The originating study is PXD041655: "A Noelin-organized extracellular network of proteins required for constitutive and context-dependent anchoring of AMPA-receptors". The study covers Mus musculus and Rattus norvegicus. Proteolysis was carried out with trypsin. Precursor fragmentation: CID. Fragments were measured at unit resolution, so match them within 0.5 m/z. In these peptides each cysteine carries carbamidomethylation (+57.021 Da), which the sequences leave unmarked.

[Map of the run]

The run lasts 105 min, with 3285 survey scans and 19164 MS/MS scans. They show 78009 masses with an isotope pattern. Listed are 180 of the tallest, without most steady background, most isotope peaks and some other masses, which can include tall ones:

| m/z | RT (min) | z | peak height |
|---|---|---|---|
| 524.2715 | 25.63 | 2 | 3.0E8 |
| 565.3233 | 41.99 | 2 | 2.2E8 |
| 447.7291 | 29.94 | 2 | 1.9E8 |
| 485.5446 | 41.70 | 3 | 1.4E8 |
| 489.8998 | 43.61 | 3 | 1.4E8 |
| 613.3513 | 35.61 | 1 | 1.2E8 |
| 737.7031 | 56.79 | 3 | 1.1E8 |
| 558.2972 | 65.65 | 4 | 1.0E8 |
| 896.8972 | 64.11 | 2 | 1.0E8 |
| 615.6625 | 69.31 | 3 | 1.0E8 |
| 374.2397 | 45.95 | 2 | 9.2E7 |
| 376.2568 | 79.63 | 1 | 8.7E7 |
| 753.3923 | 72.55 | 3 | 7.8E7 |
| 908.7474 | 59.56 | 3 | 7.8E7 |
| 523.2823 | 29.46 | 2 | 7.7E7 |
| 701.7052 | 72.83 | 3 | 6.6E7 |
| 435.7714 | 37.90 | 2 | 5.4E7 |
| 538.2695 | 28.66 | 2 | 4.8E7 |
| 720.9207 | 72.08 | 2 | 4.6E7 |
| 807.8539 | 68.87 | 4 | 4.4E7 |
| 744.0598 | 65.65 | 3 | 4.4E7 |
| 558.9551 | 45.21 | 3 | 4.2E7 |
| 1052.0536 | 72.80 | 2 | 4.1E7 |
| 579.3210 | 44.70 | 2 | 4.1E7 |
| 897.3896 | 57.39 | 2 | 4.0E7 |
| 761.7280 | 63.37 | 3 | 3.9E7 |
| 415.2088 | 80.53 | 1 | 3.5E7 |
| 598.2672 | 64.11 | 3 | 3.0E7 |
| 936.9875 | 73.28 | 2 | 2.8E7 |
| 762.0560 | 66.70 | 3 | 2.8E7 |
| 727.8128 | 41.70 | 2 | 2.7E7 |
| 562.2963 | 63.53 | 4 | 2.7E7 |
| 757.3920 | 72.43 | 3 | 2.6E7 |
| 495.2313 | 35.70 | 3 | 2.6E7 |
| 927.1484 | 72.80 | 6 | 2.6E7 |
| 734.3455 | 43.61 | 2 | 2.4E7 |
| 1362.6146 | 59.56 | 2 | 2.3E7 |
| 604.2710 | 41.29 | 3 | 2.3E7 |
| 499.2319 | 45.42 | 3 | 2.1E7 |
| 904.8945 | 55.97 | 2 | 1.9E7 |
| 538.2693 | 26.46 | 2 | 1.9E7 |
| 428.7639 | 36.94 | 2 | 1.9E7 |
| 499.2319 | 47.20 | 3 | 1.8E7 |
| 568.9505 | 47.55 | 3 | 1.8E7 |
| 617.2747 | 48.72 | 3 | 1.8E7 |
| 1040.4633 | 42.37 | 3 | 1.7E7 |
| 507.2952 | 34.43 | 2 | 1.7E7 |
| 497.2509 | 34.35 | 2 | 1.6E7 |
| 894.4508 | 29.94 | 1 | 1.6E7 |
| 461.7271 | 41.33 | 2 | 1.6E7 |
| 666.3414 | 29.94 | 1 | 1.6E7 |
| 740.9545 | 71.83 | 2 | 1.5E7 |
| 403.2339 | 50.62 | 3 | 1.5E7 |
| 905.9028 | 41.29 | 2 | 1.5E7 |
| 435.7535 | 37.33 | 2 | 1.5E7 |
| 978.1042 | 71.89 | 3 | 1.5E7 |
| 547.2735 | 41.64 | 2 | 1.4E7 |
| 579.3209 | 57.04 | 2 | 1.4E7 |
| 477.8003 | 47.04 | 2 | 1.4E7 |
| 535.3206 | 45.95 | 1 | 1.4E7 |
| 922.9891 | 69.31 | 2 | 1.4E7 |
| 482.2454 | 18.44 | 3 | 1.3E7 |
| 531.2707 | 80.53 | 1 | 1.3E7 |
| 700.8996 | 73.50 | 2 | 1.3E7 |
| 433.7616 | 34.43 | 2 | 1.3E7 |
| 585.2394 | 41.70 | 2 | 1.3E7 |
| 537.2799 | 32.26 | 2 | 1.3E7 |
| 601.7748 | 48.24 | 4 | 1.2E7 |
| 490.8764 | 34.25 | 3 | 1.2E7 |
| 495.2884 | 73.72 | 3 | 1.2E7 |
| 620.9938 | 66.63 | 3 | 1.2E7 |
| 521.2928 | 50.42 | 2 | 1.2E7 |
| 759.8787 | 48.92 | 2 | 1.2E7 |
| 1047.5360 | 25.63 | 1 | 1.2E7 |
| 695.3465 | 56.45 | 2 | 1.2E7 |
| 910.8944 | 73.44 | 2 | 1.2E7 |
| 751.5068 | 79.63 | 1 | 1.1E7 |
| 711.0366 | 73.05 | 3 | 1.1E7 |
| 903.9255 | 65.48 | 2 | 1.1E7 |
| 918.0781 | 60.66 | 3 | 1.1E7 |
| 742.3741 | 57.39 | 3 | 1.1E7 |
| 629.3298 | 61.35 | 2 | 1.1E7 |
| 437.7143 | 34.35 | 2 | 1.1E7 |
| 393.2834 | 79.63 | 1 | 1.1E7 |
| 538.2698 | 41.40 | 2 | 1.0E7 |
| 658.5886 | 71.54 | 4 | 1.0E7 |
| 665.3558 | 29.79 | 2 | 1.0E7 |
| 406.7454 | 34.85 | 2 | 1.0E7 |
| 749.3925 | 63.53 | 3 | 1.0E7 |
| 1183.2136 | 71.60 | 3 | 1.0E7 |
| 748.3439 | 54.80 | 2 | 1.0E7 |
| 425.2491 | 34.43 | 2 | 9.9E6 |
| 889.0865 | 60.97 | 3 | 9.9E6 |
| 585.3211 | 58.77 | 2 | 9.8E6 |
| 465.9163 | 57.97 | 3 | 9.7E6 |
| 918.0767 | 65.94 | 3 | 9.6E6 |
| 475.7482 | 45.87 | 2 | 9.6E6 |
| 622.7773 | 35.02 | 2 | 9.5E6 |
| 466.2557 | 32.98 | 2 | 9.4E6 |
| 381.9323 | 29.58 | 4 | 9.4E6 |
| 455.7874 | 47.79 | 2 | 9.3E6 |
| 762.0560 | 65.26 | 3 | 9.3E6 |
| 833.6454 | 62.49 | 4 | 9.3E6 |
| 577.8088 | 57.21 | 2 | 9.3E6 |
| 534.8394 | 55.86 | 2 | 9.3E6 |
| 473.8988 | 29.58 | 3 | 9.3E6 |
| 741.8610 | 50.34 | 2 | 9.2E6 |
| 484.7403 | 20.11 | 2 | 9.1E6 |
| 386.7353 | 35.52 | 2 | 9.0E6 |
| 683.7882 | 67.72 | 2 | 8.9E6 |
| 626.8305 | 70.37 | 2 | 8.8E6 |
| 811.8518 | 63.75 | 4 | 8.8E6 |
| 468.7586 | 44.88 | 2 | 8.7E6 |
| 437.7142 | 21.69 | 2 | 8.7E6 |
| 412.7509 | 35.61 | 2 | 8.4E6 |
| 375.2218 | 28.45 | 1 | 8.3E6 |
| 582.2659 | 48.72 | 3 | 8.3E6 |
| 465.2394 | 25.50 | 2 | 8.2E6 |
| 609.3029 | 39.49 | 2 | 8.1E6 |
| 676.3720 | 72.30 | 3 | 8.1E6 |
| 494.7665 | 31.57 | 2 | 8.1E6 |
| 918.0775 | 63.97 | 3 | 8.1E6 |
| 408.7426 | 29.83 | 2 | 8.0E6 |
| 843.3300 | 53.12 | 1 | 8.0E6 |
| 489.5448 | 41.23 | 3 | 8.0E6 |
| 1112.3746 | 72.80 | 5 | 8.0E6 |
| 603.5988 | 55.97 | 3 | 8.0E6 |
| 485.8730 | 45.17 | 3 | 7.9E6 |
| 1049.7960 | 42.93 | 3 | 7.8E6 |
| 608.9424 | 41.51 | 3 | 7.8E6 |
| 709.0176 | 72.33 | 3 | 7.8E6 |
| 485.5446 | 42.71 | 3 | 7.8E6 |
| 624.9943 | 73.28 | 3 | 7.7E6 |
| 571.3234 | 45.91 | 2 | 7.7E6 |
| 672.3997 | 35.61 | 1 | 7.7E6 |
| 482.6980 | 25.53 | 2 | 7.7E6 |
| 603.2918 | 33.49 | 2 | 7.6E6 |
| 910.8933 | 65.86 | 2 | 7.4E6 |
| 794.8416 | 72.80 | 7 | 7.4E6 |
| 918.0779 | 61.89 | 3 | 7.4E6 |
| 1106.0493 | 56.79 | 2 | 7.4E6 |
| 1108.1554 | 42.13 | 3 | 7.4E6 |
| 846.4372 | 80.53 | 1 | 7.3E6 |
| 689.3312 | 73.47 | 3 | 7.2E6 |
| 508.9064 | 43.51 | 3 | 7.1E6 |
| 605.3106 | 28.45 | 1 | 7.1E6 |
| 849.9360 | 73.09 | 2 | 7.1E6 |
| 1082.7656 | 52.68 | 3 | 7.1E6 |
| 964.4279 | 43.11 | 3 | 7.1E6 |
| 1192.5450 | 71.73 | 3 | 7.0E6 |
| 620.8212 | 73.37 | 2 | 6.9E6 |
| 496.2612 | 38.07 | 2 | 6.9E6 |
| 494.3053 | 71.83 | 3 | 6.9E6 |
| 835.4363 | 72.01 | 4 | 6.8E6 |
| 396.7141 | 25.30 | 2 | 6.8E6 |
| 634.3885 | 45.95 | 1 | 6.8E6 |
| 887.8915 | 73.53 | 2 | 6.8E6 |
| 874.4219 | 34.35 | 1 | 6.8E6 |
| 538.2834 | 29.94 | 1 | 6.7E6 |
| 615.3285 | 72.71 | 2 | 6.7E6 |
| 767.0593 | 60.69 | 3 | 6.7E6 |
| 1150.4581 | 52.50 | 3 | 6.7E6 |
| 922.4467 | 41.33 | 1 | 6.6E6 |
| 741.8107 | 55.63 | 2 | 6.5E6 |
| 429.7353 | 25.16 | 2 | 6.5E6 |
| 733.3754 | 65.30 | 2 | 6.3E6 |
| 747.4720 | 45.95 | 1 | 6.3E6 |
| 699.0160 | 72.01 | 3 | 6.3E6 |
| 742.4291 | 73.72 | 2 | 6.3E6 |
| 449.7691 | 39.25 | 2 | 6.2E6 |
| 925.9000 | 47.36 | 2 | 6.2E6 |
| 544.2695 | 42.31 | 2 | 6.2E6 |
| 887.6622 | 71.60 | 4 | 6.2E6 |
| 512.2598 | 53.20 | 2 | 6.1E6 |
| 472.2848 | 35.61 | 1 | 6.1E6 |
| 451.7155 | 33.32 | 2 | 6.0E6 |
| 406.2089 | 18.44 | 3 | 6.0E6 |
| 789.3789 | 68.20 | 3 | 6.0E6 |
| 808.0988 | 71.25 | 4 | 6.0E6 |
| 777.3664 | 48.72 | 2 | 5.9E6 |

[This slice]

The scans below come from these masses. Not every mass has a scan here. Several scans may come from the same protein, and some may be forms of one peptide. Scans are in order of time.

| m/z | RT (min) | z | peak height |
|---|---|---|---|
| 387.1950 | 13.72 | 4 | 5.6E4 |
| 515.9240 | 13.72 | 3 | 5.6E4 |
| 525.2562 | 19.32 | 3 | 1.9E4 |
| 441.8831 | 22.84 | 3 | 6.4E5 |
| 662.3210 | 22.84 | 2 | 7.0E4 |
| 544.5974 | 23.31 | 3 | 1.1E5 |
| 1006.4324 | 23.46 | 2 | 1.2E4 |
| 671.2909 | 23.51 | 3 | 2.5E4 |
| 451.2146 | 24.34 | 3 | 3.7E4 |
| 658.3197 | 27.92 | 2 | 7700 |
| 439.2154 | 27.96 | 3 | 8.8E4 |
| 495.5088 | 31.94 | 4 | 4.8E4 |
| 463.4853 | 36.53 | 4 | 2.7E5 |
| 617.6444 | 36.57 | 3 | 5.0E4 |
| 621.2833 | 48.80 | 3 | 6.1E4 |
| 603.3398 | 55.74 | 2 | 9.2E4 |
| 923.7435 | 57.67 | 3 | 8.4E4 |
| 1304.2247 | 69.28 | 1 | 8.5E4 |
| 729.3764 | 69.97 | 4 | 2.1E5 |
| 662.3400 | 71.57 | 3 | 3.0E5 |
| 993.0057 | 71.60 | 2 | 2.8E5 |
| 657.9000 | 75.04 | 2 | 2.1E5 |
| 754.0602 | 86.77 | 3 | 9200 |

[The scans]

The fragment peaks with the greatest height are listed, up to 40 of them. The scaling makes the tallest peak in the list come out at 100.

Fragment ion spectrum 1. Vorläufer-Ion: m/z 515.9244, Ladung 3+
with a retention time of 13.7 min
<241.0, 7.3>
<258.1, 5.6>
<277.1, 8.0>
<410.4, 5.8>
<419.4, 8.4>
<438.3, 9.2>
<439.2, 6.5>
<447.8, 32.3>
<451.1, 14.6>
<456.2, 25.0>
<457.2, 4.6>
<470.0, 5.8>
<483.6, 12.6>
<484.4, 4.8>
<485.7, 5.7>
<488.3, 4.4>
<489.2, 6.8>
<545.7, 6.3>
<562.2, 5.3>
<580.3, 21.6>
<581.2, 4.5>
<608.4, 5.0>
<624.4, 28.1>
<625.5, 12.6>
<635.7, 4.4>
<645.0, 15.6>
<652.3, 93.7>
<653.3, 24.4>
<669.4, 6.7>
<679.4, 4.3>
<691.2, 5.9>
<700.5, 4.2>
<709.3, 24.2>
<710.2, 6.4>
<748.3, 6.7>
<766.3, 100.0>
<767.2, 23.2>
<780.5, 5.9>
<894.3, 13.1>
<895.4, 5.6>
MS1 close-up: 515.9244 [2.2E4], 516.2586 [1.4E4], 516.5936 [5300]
Ions assigned:
b2-NH3: 241.0
b2: 258.1
b5 2+: 277.1
b8-H2O 2+: 410.4
b8 2+: 419.4
b4-H2O: 438.3
y8 2+: 447.8
y4: 451.1
b4: 456.2
b4 isotope: 457.2
b9 2+: 483.6
y10 2+: 545.7
y5-H2O: 562.2
y5: 580.3
y5 isotope: 581.2
a6: 624.4
y12 2+: 645.0
b6: 652.3
b6 isotope: 653.3
b13 2+: 700.5
y6: 709.3
y6 isotope: 710.2
y7-H2O: 748.3
y7: 766.3
y7 isotope: 767.2
b7: 780.5
y8: 894.3
y8 isotope: 895.4
Assignment: TRPTPVKGEESCGK, probability 99%
From: Leucine-rich repeat-containing protein 7 (Lrrc7, Q80TE7)

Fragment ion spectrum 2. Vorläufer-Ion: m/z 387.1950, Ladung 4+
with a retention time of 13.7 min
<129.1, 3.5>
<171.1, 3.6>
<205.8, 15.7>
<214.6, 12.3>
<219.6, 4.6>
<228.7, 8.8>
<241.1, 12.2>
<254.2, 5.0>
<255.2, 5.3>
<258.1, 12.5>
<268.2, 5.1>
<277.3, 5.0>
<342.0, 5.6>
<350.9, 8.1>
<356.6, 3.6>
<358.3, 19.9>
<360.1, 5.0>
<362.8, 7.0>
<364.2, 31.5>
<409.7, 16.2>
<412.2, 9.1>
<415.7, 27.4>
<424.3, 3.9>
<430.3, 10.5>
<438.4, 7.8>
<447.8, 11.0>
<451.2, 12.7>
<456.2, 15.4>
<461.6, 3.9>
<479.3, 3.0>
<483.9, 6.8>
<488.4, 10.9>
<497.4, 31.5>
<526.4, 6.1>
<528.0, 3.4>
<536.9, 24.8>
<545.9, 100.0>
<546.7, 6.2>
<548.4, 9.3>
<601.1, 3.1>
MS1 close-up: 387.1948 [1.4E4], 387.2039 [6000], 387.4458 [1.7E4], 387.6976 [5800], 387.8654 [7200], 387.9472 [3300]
The same neutral mass as scan 1, at another charge and at about the same time. Recurring here: that scan's b2, b4, b5 2+, b9 2+, y4, y8 2+ and y10 2+.
Ions assigned:
y1-H2O: 129.1
b4 2+: 228.7
b2-NH3: 241.1
b2: 258.1
b5 2+: 277.3
y3: 364.2
y12 3+: 430.3
y8 2+: 447.8
y4: 451.2
b4: 456.2
b9 2+: 483.9
y9-H2O 2+: 488.4
y9 2+: 497.4
y10-H2O 2+: 536.9
y10 2+: 545.9
b10 2+: 548.4
Assignment: TRPTPVKGEESCGK, probability 99%
From: Leucine-rich repeat-containing protein 7 (Lrrc7, Q80TE7)

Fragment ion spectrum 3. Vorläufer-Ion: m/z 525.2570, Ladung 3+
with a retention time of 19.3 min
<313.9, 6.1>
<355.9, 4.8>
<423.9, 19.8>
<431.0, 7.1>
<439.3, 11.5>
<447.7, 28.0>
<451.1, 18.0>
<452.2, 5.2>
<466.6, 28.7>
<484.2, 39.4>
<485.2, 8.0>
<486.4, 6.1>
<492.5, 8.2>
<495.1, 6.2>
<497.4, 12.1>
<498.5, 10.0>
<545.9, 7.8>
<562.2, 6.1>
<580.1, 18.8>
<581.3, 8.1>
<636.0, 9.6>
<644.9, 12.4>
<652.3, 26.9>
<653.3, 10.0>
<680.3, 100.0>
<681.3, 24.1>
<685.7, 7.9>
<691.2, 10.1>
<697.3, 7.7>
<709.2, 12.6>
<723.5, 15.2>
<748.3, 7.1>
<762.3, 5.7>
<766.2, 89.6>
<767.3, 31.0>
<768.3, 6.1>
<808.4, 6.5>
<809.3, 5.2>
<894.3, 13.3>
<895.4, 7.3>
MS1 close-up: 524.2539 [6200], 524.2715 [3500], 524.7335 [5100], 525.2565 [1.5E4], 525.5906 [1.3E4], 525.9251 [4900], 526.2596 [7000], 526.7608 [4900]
Relative to scan 1, the neutral mass is about 28.00 Da heavier. The peaks in common include that scan's y4, y5, y6, y7, y8, y8 2+, y10 2+ and y12 2+. Shifted by that mass: that scan's b4 to 484.2, b6 to 680.3, b7 to 808.4.
Ions assigned:
y8 2+: 447.7
y4: 451.1
y4 isotope: 452.2
b4: 484.2
b4 isotope: 485.2
y9 2+: 497.4
y10 2+: 545.9
y5: 580.1
y12 2+: 644.9
a6: 652.3
b6: 680.3
b6 isotope: 681.3
b12 2+: 685.7
y6-H2O: 691.2
y6: 709.2
y7-H2O: 748.3
y7: 766.2
y7 isotope: 767.3
b7: 808.4
y8: 894.3
y8 isotope: 895.4
Assignment: (+27.99)-TRPTPVKGEESCGK, probability 65%; or T(+27.99)RPTPVKGEESCGK, probability 20%
From: Leucine-rich repeat-containing protein 7 (Lrrc7, Q80TE7)

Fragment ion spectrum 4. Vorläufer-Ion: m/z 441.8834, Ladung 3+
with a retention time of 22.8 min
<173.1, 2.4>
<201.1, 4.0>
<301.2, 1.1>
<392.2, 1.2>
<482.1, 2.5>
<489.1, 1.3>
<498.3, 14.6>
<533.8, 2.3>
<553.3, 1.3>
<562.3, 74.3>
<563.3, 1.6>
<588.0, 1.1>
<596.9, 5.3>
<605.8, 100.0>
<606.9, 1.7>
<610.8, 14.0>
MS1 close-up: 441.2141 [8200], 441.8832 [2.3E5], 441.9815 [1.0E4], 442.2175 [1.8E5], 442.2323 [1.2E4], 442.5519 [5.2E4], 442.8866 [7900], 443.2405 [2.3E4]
Ions assigned:
a2: 173.1
b2: 201.1
y8 2+: 498.3
y9 2+: 533.8
y10 2+: 562.3
y11-H2O 2+: 596.9
y11 2+: 605.8
Assignment: ISGAPDKYESEK, probability 90%
From: Myelin-associated glycoprotein (Mag, P20917)

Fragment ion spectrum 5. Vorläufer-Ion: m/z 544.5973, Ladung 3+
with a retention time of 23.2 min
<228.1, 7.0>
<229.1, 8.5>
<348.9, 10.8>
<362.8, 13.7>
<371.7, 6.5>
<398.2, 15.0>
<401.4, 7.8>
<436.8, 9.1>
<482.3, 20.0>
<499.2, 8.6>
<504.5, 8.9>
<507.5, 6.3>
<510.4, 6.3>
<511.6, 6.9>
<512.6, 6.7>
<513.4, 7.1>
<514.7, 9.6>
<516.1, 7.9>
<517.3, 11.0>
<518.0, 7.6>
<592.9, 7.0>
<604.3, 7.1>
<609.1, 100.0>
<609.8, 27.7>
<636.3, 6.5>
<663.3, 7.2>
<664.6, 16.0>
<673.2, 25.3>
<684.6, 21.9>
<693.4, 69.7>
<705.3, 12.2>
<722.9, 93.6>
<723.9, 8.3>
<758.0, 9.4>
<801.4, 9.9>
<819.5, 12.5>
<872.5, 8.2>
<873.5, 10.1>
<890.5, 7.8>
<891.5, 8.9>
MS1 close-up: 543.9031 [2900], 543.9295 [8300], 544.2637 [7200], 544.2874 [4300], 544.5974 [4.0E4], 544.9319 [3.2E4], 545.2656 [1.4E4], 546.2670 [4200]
Ions assigned:
y2-H2O: 228.1
b2: 229.1
b7-H2O 2+: 362.8
b7 2+: 371.7
b8-H2O 2+: 398.2
y7-H2O 2+: 401.4
y8-H2O 2+: 436.8
b10 2+: 514.7
a5: 516.1
y11-H2O 2+: 592.9
y5: 604.3
y12-H2O 2+: 636.3
y13-H2O 2+ or b13 2+: 693.4
y6: 705.3
y14-H2O 2+: 758.0
y7: 819.5
y8: 890.5
Assignment: VENSNPTANTEQTVK, probability 90%
From: Leucine-rich repeat-containing protein 7 (Lrrc7, Q80TE7)

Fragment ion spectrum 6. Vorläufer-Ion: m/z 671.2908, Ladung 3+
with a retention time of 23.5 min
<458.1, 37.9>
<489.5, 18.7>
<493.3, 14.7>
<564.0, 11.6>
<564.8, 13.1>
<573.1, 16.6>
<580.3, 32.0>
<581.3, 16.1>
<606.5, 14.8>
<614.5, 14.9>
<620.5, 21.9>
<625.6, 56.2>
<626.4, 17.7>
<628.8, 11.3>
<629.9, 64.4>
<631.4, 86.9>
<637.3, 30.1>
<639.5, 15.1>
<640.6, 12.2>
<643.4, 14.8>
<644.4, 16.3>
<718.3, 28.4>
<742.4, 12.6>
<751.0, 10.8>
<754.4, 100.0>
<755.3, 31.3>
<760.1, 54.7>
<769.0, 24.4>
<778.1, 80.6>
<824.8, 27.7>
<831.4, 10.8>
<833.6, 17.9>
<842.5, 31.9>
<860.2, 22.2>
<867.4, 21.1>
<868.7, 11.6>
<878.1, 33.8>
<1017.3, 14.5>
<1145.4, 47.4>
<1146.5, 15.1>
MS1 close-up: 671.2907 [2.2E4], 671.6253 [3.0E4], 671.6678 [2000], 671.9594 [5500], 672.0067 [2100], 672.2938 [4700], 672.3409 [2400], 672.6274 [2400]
Ions assigned:
b5: 458.1
y5: 493.3
b12 2+: 573.1
y6: 580.3
y6 isotope: 581.3
y12 2+: 606.5
b13 2+: 629.9
y8: 754.4
y8 isotope: 755.3
b16 2+: 760.1
y16-H2O 2+: 769.0
y16 2+: 778.1
y17 2+: 842.5
y9: 867.4
y18 2+: 878.1
b11: 1017.3
b12: 1145.4
b12 isotope: 1146.5
Assignment: GAEAEGGDNSEQLSSSSASTK, probability 90%
From: IQ motif and SEC7 domain-containing protein 3 (Iqsec3, Q3TES0)

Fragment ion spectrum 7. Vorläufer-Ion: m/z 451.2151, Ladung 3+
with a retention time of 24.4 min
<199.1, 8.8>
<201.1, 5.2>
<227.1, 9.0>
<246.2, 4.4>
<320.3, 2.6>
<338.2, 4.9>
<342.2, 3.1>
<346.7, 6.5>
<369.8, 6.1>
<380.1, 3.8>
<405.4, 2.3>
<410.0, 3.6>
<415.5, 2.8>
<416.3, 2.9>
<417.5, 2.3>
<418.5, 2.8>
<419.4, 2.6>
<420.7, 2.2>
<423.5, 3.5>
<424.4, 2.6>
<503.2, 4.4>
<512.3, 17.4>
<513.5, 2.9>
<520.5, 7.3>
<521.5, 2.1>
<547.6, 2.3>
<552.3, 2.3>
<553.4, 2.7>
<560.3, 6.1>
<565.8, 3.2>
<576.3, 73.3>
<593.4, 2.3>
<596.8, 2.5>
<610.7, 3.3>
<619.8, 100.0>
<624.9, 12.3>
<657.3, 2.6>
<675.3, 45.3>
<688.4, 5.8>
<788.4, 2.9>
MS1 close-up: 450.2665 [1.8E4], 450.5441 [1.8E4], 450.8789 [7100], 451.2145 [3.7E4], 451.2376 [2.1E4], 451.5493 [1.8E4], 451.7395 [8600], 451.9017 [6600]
Relative to scan 4, the neutral mass is about 28.00 Da heavier. Recurring here: that scan's b2. Shifted by that mass, divided by the ion's charge: scan 4's y8 2+ to 512.3, y10 2+ to 576.3, y11 2+ to 619.8.
Ions assigned:
b2: 201.1
y8 2+: 512.3
y10 2+: 576.3
y11 2+: 619.8
Assignment: ISGAPDKYES(+27.99)EK, probability 75%; or ISGAPDKYESEK(+27.99), probability 10%
From: Myelin-associated glycoprotein (Mag, P20917)

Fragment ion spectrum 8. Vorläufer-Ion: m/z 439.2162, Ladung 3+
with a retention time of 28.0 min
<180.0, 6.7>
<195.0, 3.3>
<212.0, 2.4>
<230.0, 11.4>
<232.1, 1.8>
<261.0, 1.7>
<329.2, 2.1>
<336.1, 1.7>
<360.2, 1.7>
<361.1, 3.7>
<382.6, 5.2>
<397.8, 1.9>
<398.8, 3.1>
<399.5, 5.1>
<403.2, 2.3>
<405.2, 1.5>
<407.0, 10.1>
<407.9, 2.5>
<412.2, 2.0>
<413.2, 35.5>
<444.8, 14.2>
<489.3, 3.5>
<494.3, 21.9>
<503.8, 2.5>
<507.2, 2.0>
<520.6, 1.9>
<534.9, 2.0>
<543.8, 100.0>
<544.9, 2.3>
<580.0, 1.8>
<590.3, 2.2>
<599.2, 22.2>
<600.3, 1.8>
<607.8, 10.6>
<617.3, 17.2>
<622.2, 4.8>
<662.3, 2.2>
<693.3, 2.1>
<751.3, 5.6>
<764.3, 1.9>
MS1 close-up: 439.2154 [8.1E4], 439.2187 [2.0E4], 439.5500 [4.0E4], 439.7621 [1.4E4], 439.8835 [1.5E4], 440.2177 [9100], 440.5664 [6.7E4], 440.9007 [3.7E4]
Ions assigned:
b2-H2O: 212.0
b2: 230.0
b3: 329.2
y7 2+: 444.8
y8 2+: 494.3
y9 2+: 543.8
y10-NH3 2+ or y10-H2O 2+: 599.2
y10 2+: 607.8
y5: 622.2
y6: 751.3
Assignment: TQVVHES(+27.99)FQGR, probability 90%
From: Myelin-associated glycoprotein (Mag, P20917)

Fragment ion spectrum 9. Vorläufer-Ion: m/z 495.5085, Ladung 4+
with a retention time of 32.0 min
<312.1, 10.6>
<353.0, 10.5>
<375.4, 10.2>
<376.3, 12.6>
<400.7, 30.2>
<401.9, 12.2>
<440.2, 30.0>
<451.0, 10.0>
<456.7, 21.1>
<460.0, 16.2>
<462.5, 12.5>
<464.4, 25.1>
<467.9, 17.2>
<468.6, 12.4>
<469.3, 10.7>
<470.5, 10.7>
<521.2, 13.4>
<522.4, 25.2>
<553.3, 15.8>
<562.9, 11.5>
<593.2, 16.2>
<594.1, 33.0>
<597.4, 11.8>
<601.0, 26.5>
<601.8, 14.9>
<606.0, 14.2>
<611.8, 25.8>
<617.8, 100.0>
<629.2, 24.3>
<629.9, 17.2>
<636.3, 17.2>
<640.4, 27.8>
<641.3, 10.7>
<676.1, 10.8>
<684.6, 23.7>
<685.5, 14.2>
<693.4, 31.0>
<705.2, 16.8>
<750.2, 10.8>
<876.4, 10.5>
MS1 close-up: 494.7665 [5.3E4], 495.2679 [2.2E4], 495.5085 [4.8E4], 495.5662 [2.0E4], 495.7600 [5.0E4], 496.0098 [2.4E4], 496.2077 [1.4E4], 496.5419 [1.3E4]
Ions assigned:
y2: 312.1
y3: 440.2
y9 2+: 522.4
y4: 553.3
b11 2+: 562.9
y16 3+ or b6: 594.1
y17 3+: 617.8
y11 2+: 629.2
y5: 640.4
y5 isotope: 641.3
y12 2+: 693.4
Assignment: KAGSHIQTLMGSQSLQHR, probability 99%
From: Leucine-rich repeat-containing protein 7 (Lrrc7, Q80TE7)

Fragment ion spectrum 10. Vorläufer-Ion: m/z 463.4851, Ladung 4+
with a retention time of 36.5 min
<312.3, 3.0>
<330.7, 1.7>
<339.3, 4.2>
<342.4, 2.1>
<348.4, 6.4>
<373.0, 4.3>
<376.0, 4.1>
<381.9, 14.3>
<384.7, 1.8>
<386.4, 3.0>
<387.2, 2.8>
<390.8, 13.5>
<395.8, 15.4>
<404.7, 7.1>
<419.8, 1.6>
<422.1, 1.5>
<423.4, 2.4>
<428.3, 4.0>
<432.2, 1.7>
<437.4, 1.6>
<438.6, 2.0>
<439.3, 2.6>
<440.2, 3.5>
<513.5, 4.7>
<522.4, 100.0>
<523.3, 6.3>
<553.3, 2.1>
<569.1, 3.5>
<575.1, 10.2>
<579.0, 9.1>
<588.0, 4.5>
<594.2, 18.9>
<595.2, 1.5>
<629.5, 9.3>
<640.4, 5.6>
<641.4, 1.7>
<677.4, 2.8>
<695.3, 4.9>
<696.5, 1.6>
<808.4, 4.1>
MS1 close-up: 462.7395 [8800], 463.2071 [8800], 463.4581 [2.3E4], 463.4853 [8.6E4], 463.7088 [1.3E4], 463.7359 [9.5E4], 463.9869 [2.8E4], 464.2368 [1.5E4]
Relative to scan 9, this peptide measures about 128.09 Da lighter. Shared peaks include scan 9's y2, y3, y4, y5, y9 2+ and y11 2+. Moved by the same mass, divided by the ion's charge: that scan's y17 3+ to 575.1 (y15 3+ here).
Ions assigned:
y2: 312.3
b8-H2O 2+: 395.8
b8 2+: 404.7
y7 2+: 428.3
y3: 440.2
y9 2+: 522.4
y4: 553.3
y15 3+: 575.1
y10 2+: 579.0
b6 or y16 3+: 594.2
y11 2+: 629.5
y5: 640.4
y5 isotope: 641.4
b7-H2O: 677.4
b7: 695.3
b7 isotope: 696.5
b8: 808.4
Assignment: AGSHIQTLMGSQSLQHR, probability 99%
From: Leucine-rich repeat-containing protein 7 (Lrrc7, Q80TE7)

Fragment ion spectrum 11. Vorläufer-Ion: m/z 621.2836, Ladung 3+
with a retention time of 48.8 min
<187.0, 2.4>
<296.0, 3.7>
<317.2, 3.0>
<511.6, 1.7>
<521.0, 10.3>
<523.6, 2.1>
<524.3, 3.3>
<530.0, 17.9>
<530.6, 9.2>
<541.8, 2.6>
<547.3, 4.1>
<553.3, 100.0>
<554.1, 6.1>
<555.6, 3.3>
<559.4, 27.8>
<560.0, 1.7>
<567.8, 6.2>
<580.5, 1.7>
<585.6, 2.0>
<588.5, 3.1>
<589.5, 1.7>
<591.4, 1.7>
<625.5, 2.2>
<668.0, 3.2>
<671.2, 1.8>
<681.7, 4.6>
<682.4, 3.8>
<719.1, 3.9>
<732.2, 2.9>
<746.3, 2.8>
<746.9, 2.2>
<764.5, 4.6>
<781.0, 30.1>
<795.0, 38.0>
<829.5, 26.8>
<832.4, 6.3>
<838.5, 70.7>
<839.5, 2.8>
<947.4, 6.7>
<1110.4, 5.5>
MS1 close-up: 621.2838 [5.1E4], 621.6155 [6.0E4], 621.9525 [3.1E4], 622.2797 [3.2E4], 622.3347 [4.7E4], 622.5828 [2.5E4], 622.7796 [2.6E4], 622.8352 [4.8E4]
Ions assigned:
b2: 187.0
y3: 317.2
y14 3+: 530.6
y5: 547.3
y15-H2O 3+: 553.3
y10 2+: 567.8
y11 2+: 625.5
y12 2+: 681.7
y13 2+: 746.3
b14-H2O 2+: 764.5
y14 2+: 795.0
y15-H2O 2+ or b15 2+: 829.5
y15 2+: 838.5
Assignment: GESPELDLSYSHS(+27.99)DLGK, probability 65%; or GESPELDLS(+27.99)YSHSDLGK, probability 10%; or GESPELDLSYS(+27.99)HSDLGK, probability 10%
From: Myelin-associated glycoprotein (Mag, P20917)

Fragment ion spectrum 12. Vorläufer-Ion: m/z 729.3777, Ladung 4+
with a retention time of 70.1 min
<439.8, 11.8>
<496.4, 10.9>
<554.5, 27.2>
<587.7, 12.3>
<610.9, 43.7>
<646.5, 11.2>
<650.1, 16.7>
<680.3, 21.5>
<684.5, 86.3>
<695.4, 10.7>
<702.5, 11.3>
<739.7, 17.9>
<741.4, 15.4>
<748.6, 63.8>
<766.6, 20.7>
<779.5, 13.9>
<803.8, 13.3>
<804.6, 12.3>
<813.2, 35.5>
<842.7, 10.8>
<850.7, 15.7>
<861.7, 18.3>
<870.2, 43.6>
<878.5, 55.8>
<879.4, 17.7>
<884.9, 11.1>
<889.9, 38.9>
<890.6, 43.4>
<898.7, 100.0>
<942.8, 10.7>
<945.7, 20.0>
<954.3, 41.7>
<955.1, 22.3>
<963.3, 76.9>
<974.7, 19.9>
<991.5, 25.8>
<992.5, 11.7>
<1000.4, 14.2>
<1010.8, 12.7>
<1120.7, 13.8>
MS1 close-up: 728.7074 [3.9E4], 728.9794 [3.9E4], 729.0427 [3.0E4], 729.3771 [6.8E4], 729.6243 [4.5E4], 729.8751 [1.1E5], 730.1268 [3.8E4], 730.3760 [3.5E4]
Ions assigned:
y10 2+: 554.5
y11 2+: 610.9
y18 3+: 680.3
y12 2+: 684.5
y13 2+: 748.6
y14 2+: 813.2
y7: 850.7
y15 2+: 870.2
y16 2+: 898.7
y17 2+: 963.3
Assignment: LGEHNINVLEGNEQFIDAAN(+0.98)IIKHPK, probability 30%; or LGEHNIN(+0.98)VLEGNEQFIDAANIIKHPK, probability 5%; or LGEHN(+0.98)INVLEGNEQFIDAANIIKHPK, probability 5%
From: trypsin (Try10, Q792Z1), if the peptide is right

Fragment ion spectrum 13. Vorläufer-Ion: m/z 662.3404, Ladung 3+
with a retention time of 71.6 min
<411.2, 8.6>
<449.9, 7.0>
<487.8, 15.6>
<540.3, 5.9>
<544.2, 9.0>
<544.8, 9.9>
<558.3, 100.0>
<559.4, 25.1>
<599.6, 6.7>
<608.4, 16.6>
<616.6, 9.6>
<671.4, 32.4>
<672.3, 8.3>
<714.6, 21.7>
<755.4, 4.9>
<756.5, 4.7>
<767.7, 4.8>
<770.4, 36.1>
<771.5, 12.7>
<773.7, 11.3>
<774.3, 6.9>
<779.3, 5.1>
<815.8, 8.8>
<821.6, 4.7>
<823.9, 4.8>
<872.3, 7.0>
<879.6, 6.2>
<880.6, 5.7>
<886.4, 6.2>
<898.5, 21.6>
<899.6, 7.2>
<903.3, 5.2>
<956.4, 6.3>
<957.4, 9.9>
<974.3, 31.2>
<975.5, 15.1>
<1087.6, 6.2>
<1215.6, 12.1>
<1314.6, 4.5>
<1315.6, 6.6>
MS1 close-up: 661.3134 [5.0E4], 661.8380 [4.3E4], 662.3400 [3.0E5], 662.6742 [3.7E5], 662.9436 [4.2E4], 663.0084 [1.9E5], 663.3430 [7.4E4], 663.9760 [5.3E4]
Ions assigned:
b3-H2O: 411.2
y9 2+: 449.9
b8 2+: 487.8
y6-H2O: 540.3
b9 2+: 544.2
y6: 558.3
y6 isotope: 559.4
b10 2+: 608.4
y7: 671.4
y7 isotope: 672.3
b12 2+: 714.6
y8: 770.4
y8 isotope: 771.5
b7-NH3: 886.4
y9: 898.5
y9 isotope: 899.6
b7: 903.3
b8-H2O: 956.4
b8-NH3: 957.4
b8: 974.3
b8 isotope: 975.5
b9: 1087.6
b10: 1215.6
b11: 1314.6
Assignment: ELWMDNNALQVLPGSIGK, probability 90%
From: Leucine-rich repeat-containing protein 7 (Lrrc7, Q80TE7)

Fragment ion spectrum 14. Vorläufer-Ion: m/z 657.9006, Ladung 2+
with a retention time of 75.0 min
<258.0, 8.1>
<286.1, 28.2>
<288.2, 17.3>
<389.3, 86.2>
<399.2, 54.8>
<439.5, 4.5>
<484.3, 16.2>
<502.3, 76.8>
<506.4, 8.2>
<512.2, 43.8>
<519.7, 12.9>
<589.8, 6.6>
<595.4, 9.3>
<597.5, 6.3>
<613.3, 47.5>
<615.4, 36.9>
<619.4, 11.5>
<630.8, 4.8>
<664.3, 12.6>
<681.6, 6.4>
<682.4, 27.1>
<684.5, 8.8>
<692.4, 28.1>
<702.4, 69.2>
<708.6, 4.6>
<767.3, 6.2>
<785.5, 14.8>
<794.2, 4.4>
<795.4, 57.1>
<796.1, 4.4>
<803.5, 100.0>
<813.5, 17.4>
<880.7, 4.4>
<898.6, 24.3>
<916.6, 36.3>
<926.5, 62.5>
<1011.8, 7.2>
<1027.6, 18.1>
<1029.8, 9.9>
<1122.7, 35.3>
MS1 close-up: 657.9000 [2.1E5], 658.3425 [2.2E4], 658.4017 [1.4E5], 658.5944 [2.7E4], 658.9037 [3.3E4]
Ions assigned:
a3: 258.0
b3: 286.1
y2: 288.2
y3: 389.3
b4: 399.2
a5 or y4-H2O: 484.3
y4: 502.3
y9-H2O 2+: 506.4
b5: 512.2
b6-H2O: 595.4
y5-H2O: 597.5
b6: 613.3
y5: 615.4
b7-H2O: 682.4
y6-H2O: 684.5
y6: 702.4
y7-H2O or a8: 785.5
b8-H2O: 795.4
y7: 803.5
b8: 813.5
y8-H2O or a9: 898.6
y8: 916.6
b9: 926.5
y9-H2O: 1011.8
b10: 1027.6
y9: 1029.8
b11-H2O: 1122.7
Assignment: (+27.99)-SGLLLTSILTIR, probability 65%; or (+27.99)-SGLLLTSILTLR, probability 20%; or S(+27.99)GLLLTSILTIR, probability 5%
From: Myelin-associated glycoprotein (Mag, P20917)

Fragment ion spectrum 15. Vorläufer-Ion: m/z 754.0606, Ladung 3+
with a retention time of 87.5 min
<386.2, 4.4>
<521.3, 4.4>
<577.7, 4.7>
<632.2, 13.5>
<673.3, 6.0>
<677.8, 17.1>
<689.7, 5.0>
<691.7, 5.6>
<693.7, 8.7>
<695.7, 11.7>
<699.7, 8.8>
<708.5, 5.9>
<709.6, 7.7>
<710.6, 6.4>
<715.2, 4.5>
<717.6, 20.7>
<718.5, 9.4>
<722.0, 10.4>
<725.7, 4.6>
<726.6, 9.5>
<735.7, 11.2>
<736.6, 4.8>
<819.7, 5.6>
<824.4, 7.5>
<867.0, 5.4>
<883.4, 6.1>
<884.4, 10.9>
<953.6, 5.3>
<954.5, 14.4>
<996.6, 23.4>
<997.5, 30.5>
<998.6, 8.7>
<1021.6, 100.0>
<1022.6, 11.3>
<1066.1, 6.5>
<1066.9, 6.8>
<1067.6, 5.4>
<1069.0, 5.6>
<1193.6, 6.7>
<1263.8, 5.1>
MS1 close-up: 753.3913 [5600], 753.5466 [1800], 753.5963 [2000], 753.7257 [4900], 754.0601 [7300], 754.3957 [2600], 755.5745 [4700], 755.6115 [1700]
Ions assigned: no ion series assigned
Assignment: none found

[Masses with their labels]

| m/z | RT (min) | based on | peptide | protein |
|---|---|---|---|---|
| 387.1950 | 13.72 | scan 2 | TRPTPVKGEESCGK | Lrrc7 |
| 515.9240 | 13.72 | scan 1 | TRPTPVKGEESCGK | Lrrc7 |
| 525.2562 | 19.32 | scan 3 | (+27.99)-TRPTPVKGEESCGK (site uncertain) | Lrrc7 |
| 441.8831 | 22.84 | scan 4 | ISGAPDKYESEK | Mag |
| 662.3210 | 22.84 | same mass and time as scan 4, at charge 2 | ISGAPDKYESEK | Mag |
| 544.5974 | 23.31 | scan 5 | VENSNPTANTEQTVK | Lrrc7 |
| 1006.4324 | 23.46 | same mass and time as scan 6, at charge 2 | GAEAEGGDNSEQLSSSSASTK | Iqsec3 |
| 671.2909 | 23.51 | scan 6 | GAEAEGGDNSEQLSSSSASTK | Iqsec3 |
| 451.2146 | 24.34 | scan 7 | ISGAPDKYES(+27.99)EK (site uncertain) | Mag |
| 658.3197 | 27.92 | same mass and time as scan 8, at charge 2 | TQVVHES(+27.99)FQGR | Mag |
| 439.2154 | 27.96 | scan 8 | TQVVHES(+27.99)FQGR | Mag |
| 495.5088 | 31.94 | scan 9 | KAGSHIQTLMGSQSLQHR | Lrrc7 |
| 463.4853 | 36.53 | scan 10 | AGSHIQTLMGSQSLQHR | Lrrc7 |
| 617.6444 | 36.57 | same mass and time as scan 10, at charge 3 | AGSHIQTLMGSQSLQHR | Lrrc7 |
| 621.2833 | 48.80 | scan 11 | GESPELDLSYSHS(+27.99)DLGK (site uncertain) | Mag |
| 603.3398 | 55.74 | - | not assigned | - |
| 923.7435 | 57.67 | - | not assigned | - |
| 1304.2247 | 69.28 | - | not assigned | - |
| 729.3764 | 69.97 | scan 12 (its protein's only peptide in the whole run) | LGEHNINVLEGNEQFIDAAN(+0.98)IIKHPK (only a guess) | Try10, if the peptide is right (rests on one peptide) |
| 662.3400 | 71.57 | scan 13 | ELWMDNNALQVLPGSIGK | Lrrc7 |
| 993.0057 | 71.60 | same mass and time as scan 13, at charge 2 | ELWMDNNALQVLPGSIGK | Lrrc7 |
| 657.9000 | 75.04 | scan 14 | (+27.99)-SGLLLTSILTIR (site uncertain) | Mag |
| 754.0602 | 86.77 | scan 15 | not assigned | - |

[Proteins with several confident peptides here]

- Scans 1, 2, 3, 5, 9, 10 and 13: 5 peptides of Leucine-rich repeat-containing protein 7 (Lrrc7, Q80TE7). These scans cover residues 211-228, 596-610, 1252-1265 and 1325-1342 of its 1490 residues.
- Scans 4, 7, 8, 11 and 14: 4 peptides of Myelin-associated glycoprotein (Mag, P20917). These scans cover residues 78-88, 466-477, 564-575 and 589-605 of its 627 residues.